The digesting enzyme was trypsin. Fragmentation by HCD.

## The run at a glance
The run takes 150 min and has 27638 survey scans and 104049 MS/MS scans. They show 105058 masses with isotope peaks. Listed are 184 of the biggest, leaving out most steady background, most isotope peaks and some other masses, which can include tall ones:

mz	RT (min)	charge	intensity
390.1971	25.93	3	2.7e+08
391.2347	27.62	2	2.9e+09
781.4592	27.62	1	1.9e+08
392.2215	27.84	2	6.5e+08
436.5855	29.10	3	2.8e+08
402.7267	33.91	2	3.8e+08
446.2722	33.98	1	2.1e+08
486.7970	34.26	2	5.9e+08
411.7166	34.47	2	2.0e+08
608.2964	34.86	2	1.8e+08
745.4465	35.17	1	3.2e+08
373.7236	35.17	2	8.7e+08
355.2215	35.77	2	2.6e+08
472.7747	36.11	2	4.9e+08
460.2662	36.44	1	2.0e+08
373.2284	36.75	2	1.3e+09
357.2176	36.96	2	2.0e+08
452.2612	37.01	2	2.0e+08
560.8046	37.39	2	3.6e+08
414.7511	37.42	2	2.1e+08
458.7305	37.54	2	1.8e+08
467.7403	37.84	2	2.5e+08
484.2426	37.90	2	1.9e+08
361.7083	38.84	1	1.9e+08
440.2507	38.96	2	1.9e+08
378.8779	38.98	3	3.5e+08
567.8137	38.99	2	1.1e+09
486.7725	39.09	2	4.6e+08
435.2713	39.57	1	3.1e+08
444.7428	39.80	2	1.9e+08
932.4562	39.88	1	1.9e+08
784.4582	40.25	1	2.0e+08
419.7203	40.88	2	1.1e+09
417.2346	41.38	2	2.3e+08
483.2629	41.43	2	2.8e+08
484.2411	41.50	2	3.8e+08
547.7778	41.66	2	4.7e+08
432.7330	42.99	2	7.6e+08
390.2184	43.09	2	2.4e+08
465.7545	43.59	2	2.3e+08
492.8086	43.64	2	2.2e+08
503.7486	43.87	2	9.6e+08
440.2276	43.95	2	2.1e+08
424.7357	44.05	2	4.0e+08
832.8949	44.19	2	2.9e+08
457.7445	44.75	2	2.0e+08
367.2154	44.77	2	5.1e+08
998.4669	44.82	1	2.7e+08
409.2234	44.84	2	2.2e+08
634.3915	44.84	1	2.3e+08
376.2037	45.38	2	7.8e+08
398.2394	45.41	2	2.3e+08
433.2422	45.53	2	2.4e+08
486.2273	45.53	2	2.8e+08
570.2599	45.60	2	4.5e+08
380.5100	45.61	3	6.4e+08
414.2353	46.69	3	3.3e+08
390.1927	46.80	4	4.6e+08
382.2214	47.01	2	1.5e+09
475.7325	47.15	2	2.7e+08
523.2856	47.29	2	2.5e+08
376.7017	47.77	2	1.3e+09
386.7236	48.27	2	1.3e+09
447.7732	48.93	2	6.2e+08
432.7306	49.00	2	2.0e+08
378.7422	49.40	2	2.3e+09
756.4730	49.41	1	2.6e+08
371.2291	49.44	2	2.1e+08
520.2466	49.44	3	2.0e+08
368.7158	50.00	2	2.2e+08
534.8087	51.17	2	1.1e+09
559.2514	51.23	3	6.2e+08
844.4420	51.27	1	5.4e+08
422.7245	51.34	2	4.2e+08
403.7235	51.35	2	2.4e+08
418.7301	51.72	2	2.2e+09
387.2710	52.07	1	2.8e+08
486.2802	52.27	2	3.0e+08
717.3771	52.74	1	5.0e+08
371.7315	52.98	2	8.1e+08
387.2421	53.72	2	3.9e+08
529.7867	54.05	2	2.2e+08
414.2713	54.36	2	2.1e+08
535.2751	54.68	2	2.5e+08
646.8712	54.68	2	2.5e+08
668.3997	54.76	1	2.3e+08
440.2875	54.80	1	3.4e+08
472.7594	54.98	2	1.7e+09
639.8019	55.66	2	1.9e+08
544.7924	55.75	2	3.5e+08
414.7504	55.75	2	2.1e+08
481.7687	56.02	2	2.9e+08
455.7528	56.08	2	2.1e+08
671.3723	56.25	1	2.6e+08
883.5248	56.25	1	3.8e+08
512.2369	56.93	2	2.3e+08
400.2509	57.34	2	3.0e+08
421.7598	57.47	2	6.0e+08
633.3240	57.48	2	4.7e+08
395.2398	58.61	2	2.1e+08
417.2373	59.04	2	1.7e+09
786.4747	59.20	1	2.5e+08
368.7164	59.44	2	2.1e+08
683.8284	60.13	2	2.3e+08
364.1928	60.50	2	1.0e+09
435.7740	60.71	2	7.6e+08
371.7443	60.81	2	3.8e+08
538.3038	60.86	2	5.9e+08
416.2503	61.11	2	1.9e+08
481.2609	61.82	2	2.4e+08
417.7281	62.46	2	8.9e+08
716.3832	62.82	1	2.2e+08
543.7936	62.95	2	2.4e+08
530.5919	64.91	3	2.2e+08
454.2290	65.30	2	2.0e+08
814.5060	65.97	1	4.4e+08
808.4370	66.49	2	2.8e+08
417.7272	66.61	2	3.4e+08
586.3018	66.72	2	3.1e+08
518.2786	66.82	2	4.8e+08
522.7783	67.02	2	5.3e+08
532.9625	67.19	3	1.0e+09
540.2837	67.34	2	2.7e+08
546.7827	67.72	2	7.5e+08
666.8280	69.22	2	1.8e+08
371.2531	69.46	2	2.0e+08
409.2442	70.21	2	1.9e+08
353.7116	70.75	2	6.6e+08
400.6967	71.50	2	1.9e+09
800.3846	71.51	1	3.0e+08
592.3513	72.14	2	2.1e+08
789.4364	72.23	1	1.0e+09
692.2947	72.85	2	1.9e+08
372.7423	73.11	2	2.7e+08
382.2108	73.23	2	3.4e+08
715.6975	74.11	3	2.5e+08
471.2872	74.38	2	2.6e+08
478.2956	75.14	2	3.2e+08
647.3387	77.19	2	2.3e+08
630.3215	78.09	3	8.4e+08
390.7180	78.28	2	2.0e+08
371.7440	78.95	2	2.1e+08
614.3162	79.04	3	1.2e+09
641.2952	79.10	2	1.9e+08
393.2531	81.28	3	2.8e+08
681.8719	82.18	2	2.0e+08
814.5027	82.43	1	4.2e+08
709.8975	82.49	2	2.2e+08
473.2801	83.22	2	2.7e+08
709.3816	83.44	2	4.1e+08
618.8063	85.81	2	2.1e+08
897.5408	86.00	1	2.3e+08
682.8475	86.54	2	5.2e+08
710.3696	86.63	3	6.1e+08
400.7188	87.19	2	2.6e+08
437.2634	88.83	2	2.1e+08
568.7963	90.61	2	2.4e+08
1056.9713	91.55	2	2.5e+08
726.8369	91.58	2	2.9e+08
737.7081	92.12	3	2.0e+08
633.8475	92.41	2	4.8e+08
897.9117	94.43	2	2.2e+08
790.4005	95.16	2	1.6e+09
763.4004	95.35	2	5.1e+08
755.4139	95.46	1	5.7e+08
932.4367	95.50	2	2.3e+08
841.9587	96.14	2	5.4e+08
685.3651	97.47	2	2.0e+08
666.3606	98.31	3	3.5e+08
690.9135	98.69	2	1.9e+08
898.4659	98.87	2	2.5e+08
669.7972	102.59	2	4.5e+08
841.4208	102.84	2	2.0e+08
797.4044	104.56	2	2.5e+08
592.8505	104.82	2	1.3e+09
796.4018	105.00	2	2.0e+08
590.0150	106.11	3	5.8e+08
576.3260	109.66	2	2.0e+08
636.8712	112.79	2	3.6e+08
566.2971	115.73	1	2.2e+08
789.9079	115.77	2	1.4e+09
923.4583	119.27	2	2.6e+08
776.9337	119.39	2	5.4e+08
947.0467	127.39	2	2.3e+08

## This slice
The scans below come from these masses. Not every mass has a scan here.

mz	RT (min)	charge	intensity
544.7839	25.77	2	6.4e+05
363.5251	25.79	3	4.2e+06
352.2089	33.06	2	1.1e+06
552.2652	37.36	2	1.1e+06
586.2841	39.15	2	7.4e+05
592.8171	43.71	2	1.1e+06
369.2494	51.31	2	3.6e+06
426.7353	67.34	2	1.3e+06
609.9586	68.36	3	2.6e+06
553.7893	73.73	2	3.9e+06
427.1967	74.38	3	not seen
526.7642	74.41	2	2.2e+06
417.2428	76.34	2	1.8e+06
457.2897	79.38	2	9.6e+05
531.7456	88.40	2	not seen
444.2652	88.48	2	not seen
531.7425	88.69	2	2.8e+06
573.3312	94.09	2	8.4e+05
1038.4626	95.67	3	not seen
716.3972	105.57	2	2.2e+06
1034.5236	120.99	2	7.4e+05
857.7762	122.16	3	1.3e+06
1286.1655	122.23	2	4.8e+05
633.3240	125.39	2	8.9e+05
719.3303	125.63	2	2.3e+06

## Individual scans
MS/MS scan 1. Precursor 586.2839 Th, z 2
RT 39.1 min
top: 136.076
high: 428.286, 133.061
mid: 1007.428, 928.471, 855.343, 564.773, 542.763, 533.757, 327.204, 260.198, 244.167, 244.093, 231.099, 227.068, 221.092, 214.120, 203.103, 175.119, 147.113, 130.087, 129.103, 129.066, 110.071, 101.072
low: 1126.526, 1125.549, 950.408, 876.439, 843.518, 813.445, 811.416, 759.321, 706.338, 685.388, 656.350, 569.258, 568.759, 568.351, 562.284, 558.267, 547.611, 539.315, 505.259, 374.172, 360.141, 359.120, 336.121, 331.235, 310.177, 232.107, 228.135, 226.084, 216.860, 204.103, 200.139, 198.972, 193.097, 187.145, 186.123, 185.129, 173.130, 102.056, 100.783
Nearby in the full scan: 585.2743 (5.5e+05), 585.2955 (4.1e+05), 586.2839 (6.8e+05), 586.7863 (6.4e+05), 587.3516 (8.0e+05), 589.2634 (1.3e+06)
What each peak is:
101.07 immonium Q
102.06 immonium E
129.10 y1-H2O+
130.09 y1-NH3+
147.11 y1+
226.08 b2-H2O+
227.07 b2-NH3+
244.09 b2+
260.20 y2+
331.24 y3+
359.12 b3+
428.29 y4+
539.32 y5-NH3+
685.39 y6+
813.45 y7+
928.47 y8+
Candidates, best first:
1) DQDQEQPALK | firm

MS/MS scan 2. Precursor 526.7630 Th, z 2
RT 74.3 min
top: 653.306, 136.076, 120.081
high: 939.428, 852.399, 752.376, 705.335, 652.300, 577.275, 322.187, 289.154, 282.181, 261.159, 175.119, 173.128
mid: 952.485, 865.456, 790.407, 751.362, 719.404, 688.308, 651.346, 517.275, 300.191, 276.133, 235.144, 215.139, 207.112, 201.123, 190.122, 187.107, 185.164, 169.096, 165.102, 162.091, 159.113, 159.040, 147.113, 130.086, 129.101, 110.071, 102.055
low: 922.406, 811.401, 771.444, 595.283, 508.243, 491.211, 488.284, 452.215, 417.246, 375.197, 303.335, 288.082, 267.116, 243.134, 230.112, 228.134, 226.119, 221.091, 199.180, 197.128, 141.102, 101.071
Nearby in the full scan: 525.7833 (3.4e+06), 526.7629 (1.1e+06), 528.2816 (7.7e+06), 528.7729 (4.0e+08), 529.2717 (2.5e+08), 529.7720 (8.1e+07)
What each peak is:
101.07 immonium Q
102.06 immonium E
120.08 immonium F
173.13 a2+
175.12 y1+
201.12 b2+
417.25 y3+
577.28 y4+
688.31 y5-NH3+
705.34 y5+
852.40 y6+
922.41 y7-NH3+
939.43 y7+
Candidates, best first:
1) LSFQC[Carbamidomethyl]LER | firm

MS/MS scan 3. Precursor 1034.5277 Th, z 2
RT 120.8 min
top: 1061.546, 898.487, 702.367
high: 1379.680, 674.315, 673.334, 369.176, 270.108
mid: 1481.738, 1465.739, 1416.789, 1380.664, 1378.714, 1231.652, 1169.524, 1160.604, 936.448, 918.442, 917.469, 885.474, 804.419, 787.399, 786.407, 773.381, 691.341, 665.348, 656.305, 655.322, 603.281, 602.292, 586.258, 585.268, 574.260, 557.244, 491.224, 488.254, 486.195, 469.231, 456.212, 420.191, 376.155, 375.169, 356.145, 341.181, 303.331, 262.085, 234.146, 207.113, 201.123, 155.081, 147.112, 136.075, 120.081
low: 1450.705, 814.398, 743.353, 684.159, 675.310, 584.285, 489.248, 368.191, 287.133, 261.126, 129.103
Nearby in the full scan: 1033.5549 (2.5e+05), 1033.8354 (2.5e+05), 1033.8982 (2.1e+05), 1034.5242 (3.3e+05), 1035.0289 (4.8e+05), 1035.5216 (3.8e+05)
What each peak is:
120.08 immonium F
129.10 y1-H2O+
136.08 immonium Y
147.11 y1+
207.11 a2+
234.15 y2+
270.11 internal-PGD
356.15 internal-PEE
369.18 internal-PGDV
469.23 internal-PEEI
486.20 b5-H2O+
585.27 b6-H2O+
603.28 b6+
665.35 internal-PVPEEI
702.37 y6+
898.49 y8+
917.47 y17++
1061.55 y9+
1160.60 y10+
1231.65 y11+
1378.71 y12+
1465.74 y13+
Candidates, best first:
1) SFPGDVSFAVYPVPEEISK | good

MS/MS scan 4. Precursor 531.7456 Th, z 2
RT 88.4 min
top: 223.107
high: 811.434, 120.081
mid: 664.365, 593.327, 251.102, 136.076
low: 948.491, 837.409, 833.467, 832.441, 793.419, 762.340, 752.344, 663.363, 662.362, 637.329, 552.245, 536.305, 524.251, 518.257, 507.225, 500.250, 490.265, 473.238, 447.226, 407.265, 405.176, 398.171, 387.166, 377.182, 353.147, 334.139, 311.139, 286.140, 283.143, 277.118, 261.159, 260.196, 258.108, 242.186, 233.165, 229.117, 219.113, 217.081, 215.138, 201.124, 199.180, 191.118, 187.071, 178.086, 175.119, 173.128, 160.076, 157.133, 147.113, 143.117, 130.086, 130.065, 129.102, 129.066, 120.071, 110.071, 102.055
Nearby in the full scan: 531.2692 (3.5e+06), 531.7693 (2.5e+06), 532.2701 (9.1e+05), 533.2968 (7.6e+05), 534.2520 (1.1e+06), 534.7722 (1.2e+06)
What each peak is:
120.08 immonium F
129.10 y1-H2O+
130.09 y1-NH3+
136.08 immonium Y
147.11 y1+
242.19 y2-H2O+
260.20 y2+
283.14 a2+
311.14 b2+
398.17 a3+
752.34 y6+
Candidates, best first:
1) FYDFDDIK | firm

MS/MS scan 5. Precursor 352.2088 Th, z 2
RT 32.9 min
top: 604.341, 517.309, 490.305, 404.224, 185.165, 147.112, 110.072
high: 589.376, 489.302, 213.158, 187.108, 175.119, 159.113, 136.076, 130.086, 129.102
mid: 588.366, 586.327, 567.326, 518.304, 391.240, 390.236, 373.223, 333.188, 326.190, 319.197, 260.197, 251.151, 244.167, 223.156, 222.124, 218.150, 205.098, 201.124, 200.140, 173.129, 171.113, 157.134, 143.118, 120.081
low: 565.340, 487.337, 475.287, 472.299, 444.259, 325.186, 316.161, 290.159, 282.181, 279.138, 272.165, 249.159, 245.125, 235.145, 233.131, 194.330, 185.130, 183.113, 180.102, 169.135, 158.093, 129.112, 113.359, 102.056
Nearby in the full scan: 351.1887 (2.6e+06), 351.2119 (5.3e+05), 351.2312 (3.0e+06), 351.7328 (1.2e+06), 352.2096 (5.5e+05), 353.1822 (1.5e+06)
What each peak is:
129.11 immonium R
158.09 y1-NH3+
159.11 a2+
175.12 y1+
187.11 b2+
245.13 y2-NH3+
282.18 b3-H2O+
316.16 y3-NH3+
333.19 y3+
404.22 y4+
517.31 y5+
586.33 y6-H2O+
604.34 y6+
Candidates, best first:
1) VSLAASR | firm

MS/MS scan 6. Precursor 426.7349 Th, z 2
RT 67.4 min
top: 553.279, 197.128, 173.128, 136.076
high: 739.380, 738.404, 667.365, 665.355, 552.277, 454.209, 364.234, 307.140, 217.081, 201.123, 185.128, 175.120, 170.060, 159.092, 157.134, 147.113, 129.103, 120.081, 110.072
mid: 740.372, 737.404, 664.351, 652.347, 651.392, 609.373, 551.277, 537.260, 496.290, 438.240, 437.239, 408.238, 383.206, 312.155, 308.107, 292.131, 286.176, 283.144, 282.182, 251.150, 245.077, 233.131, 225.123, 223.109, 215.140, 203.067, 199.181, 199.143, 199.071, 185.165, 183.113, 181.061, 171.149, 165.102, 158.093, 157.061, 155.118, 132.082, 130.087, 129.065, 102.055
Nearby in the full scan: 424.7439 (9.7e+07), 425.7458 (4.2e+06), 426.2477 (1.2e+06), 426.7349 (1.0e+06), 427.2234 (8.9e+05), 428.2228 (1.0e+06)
What each peak is:
120.08 immonium F
129.10 y1-H2O+
130.09 y1-NH3+
147.11 y1+
173.13 a2+
183.11 b2-H2O+
201.12 b2+
282.18 b3-H2O+
286.18 internal-SVV
307.14 y2+
454.21 y3+
553.28 y4+
652.35 y5+
739.38 y6+
Candidates, best first:
1) LSVVFC[Carbamidomethyl]K | firm

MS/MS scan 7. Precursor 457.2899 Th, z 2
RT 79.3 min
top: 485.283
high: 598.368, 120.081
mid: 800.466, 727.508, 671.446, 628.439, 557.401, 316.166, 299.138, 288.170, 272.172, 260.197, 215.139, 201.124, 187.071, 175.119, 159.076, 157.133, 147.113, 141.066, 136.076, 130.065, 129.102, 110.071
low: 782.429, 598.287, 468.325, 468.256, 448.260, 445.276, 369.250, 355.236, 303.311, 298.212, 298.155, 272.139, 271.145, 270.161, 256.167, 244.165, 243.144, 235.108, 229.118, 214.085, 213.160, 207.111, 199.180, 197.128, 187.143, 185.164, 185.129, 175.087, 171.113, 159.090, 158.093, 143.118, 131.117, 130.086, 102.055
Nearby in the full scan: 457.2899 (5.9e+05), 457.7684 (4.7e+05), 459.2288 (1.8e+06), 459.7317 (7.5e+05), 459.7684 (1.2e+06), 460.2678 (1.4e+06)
What each peak is:
102.06 immonium E
129.10 y1-H2O+
130.09 y1-NH3+
147.11 y1+
159.08 a2+
187.07 b2+
260.20 y2+
557.40 y5+
628.44 y6+
727.51 y7+
Candidates, best first:
1) GEVALAIIK | good

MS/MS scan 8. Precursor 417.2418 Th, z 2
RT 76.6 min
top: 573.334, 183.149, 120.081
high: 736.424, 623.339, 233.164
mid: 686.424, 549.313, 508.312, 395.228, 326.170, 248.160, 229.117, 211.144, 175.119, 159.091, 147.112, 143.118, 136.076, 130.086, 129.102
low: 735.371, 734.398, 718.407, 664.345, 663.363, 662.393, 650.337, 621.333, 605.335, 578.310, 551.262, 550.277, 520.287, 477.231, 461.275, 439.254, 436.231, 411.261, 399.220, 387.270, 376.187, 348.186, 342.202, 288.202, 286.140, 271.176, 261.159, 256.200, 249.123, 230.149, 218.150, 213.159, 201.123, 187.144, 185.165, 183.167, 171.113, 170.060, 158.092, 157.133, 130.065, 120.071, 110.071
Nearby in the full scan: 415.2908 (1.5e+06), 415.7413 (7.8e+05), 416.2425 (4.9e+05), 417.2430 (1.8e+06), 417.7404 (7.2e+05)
What each peak is:
120.08 immonium F
129.10 y1-H2O+
130.09 y1-NH3+
147.11 y1+
183.15 a2+
201.12 internal-ID-CO
211.14 b2+
229.12 internal-ID
230.15 y2-H2O+
233.16 internal-LF-CO
248.16 y2+
249.12 internal-FT
261.16 internal-LF
326.17 b3+
342.20 internal-IDL
376.19 internal-DLF
395.23 y3+
411.26 a4+
439.25 b4+
477.23 internal-DLFT
508.31 y4+
623.34 y5+
718.41 y6-H2O+
736.42 y6+
Candidates, best first:
1) PIDLFTK | firm

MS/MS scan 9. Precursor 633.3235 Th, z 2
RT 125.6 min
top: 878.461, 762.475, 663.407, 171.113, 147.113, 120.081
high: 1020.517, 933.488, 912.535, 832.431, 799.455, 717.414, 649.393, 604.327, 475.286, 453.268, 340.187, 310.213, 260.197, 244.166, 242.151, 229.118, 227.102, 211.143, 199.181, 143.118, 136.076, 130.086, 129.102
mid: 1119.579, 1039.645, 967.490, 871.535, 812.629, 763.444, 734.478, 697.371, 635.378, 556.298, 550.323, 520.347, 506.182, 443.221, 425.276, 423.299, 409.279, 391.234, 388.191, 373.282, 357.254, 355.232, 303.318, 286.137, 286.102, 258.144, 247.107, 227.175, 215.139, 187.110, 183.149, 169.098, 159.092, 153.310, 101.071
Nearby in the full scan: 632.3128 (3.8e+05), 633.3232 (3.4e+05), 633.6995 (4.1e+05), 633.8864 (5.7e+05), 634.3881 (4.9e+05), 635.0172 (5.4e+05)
What each peak is:
101.07 immonium Q
120.08 immonium F
129.10 y1-H2O+
130.09 y1-NH3+
136.08 immonium Y
147.11 y1+
247.11 a2+
260.20 y2+
373.28 y3+
388.19 b3+
520.35 y4+
635.38 y5+
763.44 y6+
878.46 y7+
Candidates, best first:
1) [Gln->pyro-Glu]-QYIDQDFILK | firm
Probably co-isolated: GLALLDDIVLPK, 2+, precursor 633.89. Ions: b2+ 171.11, b3+ 242.15, y2+ 244.17, b4+ 355.23, y7+ 799.46, y8+ 912.54

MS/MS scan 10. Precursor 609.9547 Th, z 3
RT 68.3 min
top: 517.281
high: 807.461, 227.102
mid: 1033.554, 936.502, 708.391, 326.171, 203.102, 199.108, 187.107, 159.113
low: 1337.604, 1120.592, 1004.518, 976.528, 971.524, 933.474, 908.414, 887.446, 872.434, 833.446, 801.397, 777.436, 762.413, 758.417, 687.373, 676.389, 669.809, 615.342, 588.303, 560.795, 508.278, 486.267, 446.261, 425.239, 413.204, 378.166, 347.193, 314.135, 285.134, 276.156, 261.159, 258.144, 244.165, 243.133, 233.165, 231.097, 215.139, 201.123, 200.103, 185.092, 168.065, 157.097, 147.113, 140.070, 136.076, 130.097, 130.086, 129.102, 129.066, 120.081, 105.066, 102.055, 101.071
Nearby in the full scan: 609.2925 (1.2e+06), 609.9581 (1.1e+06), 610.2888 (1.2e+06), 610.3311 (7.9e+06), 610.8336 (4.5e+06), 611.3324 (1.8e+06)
What each peak is:
102.06 immonium E
120.08 immonium F
129.10 y1-H2O+
130.09 y1-NH3+
147.11 y1+
203.10 a2+
231.10 b2+
244.17 y2+
378.17 b3+
615.34 y5+
762.41 y6+
833.45 y7+
1337.60 y11+
Candidates, best first:
1) TEFIEC[Carbamidomethyl]TNAFNEKPK | good

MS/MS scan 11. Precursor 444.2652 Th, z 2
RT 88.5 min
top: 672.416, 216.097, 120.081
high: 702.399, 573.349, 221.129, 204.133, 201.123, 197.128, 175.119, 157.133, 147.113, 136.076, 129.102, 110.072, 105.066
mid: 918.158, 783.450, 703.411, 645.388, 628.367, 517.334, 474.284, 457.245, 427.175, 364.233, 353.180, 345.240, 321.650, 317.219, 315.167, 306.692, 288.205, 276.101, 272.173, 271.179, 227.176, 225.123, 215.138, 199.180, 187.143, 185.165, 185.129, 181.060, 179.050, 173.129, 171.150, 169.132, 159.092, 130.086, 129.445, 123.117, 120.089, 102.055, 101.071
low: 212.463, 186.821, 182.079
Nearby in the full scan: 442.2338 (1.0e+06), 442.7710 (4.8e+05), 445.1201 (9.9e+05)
What each peak is: -
Candidates, best first: unidentified

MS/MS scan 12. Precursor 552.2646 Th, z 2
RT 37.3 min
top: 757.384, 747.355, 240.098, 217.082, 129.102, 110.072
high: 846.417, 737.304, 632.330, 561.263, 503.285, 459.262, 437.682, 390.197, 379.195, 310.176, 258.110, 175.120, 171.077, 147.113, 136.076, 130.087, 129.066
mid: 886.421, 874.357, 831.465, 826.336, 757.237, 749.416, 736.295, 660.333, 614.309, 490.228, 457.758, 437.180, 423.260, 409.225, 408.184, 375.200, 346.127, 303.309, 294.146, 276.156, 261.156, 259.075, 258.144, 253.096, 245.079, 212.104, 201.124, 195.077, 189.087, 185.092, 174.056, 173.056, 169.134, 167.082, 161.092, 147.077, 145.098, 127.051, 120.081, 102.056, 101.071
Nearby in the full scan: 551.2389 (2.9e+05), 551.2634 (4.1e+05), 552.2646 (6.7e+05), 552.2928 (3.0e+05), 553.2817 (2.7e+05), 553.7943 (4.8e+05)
What each peak is:
101.07 immonium Q
102.06 a1+
129.10 y1-H2O+
130.09 y1-NH3+
147.11 y1+
240.10 b2-H2O+
258.11 b2+
258.14 y2-H2O+
276.16 y2+
390.20 y3+
503.29 y4+
614.31 y5-H2O+
632.33 y5+
747.36 y6+
846.42 y7+
Candidates, best first:
1) EQVDEINEK | firm

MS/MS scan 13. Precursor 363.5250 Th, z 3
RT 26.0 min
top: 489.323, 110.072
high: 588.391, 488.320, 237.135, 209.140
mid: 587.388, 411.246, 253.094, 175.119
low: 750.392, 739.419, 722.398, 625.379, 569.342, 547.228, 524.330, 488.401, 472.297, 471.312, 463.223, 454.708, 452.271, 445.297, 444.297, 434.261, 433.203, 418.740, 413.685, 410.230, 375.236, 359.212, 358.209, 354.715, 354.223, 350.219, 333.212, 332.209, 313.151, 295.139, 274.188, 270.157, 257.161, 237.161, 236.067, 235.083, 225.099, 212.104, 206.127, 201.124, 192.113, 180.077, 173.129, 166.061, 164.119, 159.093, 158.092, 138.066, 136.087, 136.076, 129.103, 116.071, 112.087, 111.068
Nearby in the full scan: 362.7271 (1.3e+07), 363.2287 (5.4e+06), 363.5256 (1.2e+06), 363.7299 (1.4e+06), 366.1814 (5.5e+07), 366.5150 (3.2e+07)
What each peak is:
110.07 immonium H
112.09 immonium R-NH3
158.09 y1-NH3+
175.12 y1+
206.13 y3++
225.10 a2+
235.08 b2-H2O+
253.09 b2+
257.16 y2-NH3+
274.19 y2+
295.14 internal-PNT-H2O
313.15 internal-PNT
350.22 internal-LHV
410.23 y7-NH3++
411.25 y3+
418.74 y7++
524.33 y4+
547.23 b5-H2O+
625.38 y5+
722.40 y6-NH3+
739.42 y6+
Candidates, best first:
1) DHPNTLHVR | firm

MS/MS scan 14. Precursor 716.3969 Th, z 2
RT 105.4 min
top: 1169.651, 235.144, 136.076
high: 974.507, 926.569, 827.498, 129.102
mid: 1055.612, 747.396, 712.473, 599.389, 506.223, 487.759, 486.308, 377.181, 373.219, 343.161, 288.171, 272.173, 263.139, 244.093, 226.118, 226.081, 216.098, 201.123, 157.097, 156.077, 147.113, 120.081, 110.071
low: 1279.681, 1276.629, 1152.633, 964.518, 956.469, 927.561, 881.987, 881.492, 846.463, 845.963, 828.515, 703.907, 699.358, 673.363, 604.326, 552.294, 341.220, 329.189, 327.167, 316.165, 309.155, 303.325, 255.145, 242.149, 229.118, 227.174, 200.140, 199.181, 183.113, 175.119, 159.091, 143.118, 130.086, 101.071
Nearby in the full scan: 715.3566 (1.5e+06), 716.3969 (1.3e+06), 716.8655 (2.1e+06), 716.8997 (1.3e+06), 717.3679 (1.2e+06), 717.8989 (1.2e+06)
What each peak is:
136.08 immonium Y
175.12 y1+
199.18 internal-LL-CO
201.12 internal-EV-CO
216.10 internal-NE-CO
226.08 internal-NE-H2O
227.17 internal-LL
229.12 internal-EV
235.14 a2+
244.09 internal-NE
255.15 y2-NH3+
263.14 b2+
272.17 y2+
343.16 internal-VNE
373.22 y3+
377.18 b3+
486.31 y4+
506.22 b4+
599.39 y5+
712.47 y6+
827.50 y7+
926.57 y8+
1055.61 y9+
1152.63 y10-NH3+
1169.65 y10+
Candidates, best first:
1) YVNEVDLLLTPR | firm

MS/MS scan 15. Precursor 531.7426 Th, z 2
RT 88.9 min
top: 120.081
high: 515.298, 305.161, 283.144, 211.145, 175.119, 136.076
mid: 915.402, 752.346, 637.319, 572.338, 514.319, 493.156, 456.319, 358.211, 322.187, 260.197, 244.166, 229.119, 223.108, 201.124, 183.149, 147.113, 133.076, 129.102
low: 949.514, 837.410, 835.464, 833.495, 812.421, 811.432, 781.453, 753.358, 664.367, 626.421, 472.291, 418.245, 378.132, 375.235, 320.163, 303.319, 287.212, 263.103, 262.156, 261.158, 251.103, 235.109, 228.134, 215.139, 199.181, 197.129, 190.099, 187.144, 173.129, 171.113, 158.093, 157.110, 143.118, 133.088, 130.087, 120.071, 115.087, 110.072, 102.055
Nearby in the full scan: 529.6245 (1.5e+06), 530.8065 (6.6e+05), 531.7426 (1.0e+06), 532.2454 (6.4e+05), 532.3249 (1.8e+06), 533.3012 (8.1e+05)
The same precursor as scan 4. Shared peaks include scan 4's y1+, y2+ and y6+.
What each peak is:
120.08 immonium F
129.10 y1-H2O+
130.09 y1-NH3+
136.08 immonium Y
147.11 y1+
260.20 y2+
283.14 a2+
378.13 internal-DFD
493.16 internal-DFDD
637.32 y5+
752.35 y6+
915.40 y7+
Candidates, best first:
1) FYDFDDIK | good

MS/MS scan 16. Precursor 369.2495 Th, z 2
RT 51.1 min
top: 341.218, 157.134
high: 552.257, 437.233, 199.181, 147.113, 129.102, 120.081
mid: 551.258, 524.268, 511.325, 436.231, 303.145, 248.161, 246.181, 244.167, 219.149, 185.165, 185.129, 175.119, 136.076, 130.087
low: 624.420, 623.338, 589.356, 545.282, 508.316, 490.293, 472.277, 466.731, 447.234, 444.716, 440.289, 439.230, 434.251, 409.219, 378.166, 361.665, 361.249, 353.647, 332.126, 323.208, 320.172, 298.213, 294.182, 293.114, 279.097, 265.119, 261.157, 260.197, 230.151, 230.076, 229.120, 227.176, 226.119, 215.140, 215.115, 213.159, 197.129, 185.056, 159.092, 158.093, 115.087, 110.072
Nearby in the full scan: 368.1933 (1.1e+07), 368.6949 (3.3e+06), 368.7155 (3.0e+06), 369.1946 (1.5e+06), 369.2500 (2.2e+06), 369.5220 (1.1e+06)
What each peak is:
129.10 y1-H2O+
130.09 y1-NH3+
147.11 y1+
199.18 a2+
227.18 b2+
244.17 y2+
294.18 internal-VPP
298.21 b3+
323.21 y3-H2O+
341.22 y3+
440.29 y4+
511.33 y5+
Candidates, best first:
1) IIAVPPK | firm

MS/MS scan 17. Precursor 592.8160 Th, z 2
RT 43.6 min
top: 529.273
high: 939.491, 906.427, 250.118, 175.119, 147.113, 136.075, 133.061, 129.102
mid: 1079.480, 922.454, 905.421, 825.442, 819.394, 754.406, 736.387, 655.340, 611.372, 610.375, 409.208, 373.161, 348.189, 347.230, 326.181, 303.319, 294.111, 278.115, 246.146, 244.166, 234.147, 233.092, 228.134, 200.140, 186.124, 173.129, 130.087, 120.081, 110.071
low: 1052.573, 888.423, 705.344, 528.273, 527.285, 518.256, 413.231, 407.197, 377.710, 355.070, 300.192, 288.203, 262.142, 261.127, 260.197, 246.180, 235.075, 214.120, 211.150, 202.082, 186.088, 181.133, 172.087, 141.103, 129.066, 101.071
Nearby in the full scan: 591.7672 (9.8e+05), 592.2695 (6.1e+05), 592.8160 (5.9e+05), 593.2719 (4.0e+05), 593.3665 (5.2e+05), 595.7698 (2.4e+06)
What each peak is:
101.07 immonium Q
133.06 y1+
228.13 y2-H2O+
246.15 y2+
377.71 b7++
413.23 b8++
527.29 b5+
655.34 b6+
736.39 b7-H2O+
754.41 b7+
825.44 b8+
922.45 b9-NH3+
939.49 b9+
1052.57 b10+
Candidates, best first:
1) KPETAQVANIN | firm

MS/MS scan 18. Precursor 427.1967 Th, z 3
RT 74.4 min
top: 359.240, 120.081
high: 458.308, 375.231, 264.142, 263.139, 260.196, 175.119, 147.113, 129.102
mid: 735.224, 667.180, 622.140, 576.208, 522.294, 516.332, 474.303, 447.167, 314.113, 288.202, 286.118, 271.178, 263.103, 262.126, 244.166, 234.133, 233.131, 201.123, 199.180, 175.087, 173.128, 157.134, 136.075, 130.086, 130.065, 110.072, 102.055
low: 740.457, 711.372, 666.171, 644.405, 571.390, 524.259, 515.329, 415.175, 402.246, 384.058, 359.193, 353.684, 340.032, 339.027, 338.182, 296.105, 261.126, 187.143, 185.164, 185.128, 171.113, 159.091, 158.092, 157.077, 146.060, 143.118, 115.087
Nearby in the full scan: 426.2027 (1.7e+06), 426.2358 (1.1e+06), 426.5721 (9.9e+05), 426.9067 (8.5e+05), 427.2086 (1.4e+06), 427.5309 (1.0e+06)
What each peak is: -
Candidates, best first: no peptide assigned

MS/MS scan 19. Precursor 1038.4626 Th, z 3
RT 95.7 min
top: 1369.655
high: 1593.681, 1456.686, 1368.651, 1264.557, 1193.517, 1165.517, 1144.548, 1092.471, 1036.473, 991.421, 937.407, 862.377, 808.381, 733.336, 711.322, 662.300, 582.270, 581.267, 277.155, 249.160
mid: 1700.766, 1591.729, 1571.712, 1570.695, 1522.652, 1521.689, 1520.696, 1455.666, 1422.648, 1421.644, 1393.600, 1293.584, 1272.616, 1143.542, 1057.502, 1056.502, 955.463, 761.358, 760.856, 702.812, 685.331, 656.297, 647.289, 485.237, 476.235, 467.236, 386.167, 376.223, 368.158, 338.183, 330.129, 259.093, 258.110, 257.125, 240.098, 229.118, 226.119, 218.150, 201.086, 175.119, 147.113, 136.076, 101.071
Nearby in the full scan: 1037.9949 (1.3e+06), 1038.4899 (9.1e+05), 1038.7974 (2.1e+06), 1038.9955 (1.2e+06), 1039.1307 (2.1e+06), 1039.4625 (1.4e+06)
What each peak is:
101.07 immonium Q
136.08 immonium Y
147.11 y1+
201.09 internal-AE
218.15 y2+
229.12 internal-EV
240.10 internal-EQ-H2O
257.13 internal-QQ
258.11 internal-EQ
259.09 internal-EE
330.13 internal-AEE
368.16 internal-EQQ-H2O
386.17 internal-EQQ
467.24 b3+
476.24 y4+
485.24 internal-VEQQ
582.27 b4+
647.29 b10++
662.30 y6+
702.81 b11-NH3++
711.32 b11++
733.34 y7+
760.86 b12++
761.36 b12++ 13C
862.38 y8+
937.41 b7+
991.42 y9+
1036.47 b8+
1092.47 y10+
1165.52 b9+
1193.52 y11+
1264.56 y12+
1293.58 b10+
1393.60 y13+
1421.64 b11+
1422.65 b11+ 13C
1520.70 b12+
1521.69 b12+ 13C
1522.65 y14+
1591.73 b13+
1593.68 y15+
Candidates, best first:
1) FYRDPEEVEQQVAEEATTEEAGEEEAK | firm

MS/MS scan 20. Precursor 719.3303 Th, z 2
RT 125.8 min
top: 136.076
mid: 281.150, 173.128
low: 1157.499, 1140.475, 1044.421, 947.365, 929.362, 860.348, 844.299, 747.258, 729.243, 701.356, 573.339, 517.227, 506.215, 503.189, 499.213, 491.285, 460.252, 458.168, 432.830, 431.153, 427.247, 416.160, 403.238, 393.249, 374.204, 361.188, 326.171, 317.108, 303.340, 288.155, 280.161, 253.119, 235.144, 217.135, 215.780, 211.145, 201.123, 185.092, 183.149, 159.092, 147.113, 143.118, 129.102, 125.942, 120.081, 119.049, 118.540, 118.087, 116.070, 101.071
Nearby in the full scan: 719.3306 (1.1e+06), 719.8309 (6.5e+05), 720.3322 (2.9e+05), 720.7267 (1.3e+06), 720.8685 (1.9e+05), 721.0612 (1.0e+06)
What each peak is:
118.09 y1+
136.08 immonium Y
159.09 immonium W
173.13 a2+
183.15 internal-PL-CO
201.12 b2+
211.15 internal-PL
281.15 y2+
288.16 b3+
317.11 internal-SND
326.17 internal-DPL
431.15 internal-DWE
491.29 y4+
499.21 b5-H2O+
503.19 internal-SNDW
517.23 b5+
929.36 b8-H2O+
947.37 b8+
1044.42 b9+
1140.48 b10-NH3+
1157.50 b10+
Candidates, best first:
1) SISNDWEDPLYV | firm

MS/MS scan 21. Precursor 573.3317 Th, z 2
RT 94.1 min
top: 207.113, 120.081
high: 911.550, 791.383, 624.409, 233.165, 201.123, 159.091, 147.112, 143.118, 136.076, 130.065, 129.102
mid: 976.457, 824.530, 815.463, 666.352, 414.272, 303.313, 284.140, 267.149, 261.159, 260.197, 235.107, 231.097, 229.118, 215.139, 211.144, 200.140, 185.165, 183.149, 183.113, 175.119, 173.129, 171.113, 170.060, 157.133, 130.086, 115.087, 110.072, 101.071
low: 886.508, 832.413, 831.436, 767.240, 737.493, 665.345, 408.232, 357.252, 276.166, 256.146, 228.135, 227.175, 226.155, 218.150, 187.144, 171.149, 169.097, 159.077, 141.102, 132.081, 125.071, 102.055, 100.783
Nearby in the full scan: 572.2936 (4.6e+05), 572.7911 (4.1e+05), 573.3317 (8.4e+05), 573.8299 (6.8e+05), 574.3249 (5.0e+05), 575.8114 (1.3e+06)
What each peak is:
120.08 immonium F
129.10 y1-H2O+
130.09 y1-NH3+
147.11 y1+
207.11 a2+
235.11 b2+
260.20 y2+
357.25 y3+
414.27 y4+
624.41 y6+
737.49 y7+
824.53 y8+
911.55 y9+
Candidates, best first:
1) SFSSLPLGPIK | firm

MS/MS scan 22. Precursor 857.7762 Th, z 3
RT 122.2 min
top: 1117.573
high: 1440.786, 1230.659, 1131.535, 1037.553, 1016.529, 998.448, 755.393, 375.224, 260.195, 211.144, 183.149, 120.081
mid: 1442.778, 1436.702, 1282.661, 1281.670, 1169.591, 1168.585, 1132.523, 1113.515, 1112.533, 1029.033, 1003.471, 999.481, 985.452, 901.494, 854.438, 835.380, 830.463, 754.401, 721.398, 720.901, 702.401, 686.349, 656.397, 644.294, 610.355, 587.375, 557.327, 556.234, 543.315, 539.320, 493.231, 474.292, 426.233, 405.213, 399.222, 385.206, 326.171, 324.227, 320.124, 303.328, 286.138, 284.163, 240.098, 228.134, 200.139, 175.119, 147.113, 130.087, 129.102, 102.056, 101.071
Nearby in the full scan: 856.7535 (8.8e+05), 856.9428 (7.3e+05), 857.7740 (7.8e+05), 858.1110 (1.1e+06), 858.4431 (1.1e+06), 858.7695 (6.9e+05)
What each peak is:
101.07 a1+
102.06 immonium E
129.10 y1-H2O+
130.09 y1-NH3+
147.11 y1+
183.15 internal-PL-CO
200.14 a2+
211.14 internal-PL
228.13 b2+
260.20 y2+
324.23 internal-PLI
375.22 y3+
474.29 y4+
556.23 b6-NH3+
587.38 y5+
686.35 b7+
702.40 y6+
720.90 y13++
721.40 y13++ 13C
830.46 y7+
901.49 y8+
985.45 b10-H2O+
1003.47 b10+
1016.53 y9+
1113.52 b11-H2O+
1117.57 y10+
1131.54 b11+
1230.66 y11+
1440.79 y13+
Candidates, best first:
1) QVGSNSLSTEQPLITDAQDLVDLK | firm

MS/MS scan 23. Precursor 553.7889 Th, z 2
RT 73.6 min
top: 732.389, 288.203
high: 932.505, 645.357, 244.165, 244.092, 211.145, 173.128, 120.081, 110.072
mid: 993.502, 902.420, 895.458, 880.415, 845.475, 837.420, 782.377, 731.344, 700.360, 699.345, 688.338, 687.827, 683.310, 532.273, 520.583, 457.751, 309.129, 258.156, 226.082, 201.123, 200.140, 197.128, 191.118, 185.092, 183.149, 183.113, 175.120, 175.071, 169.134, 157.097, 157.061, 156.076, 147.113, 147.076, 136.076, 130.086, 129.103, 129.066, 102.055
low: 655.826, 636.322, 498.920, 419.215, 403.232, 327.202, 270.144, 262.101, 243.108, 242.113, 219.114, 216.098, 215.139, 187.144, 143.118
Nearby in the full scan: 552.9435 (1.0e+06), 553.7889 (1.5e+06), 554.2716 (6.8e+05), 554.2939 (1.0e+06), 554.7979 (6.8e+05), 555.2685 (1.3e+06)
What each peak is:
102.06 immonium E
147.08 a2+
157.06 b2-H2O+
175.07 b2+
175.12 y1+
244.09 b3-H2O+
262.10 b3+
288.20 y2+
403.23 y3+
457.75 y8-H2O++
532.27 y4+
645.36 y5+
732.39 y6+
845.48 y7+
932.51 y8+
Candidates, best first:
1) SSSLSLEDIR | firm

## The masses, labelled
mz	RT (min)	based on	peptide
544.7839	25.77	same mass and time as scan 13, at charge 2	DHPNTLHVR
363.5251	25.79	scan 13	DHPNTLHVR
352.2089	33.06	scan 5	VSLAASR
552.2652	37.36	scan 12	EQVDEINEK
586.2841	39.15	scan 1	DQDQEQPALK
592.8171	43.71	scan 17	KPETAQVANIN
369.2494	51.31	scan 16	IIAVPPK
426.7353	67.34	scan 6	LSVVFC[Carbamidomethyl]K
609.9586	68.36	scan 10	TEFIEC[Carbamidomethyl]TNAFNEKPK
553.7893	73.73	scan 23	SSSLSLEDIR
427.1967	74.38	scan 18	no label
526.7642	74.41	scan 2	LSFQC[Carbamidomethyl]LER
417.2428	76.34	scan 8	PIDLFTK
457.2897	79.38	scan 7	GEVALAIIK
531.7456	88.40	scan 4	FYDFDDIK
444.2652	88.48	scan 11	no label
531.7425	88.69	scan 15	FYDFDDIK
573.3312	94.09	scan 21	SFSSLPLGPIK
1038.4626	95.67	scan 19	FYRDPEEVEQQVAEEATTEEAGEEEAK
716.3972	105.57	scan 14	YVNEVDLLLTPR
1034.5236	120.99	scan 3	SFPGDVSFAVYPVPEEISK
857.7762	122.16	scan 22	QVGSNSLSTEQPLITDAQDLVDLK
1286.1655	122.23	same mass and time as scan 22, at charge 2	QVGSNSLSTEQPLITDAQDLVDLK
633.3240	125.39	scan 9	[Gln->pyro-Glu]-QYIDQDFILK
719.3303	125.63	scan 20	SISNDWEDPLYV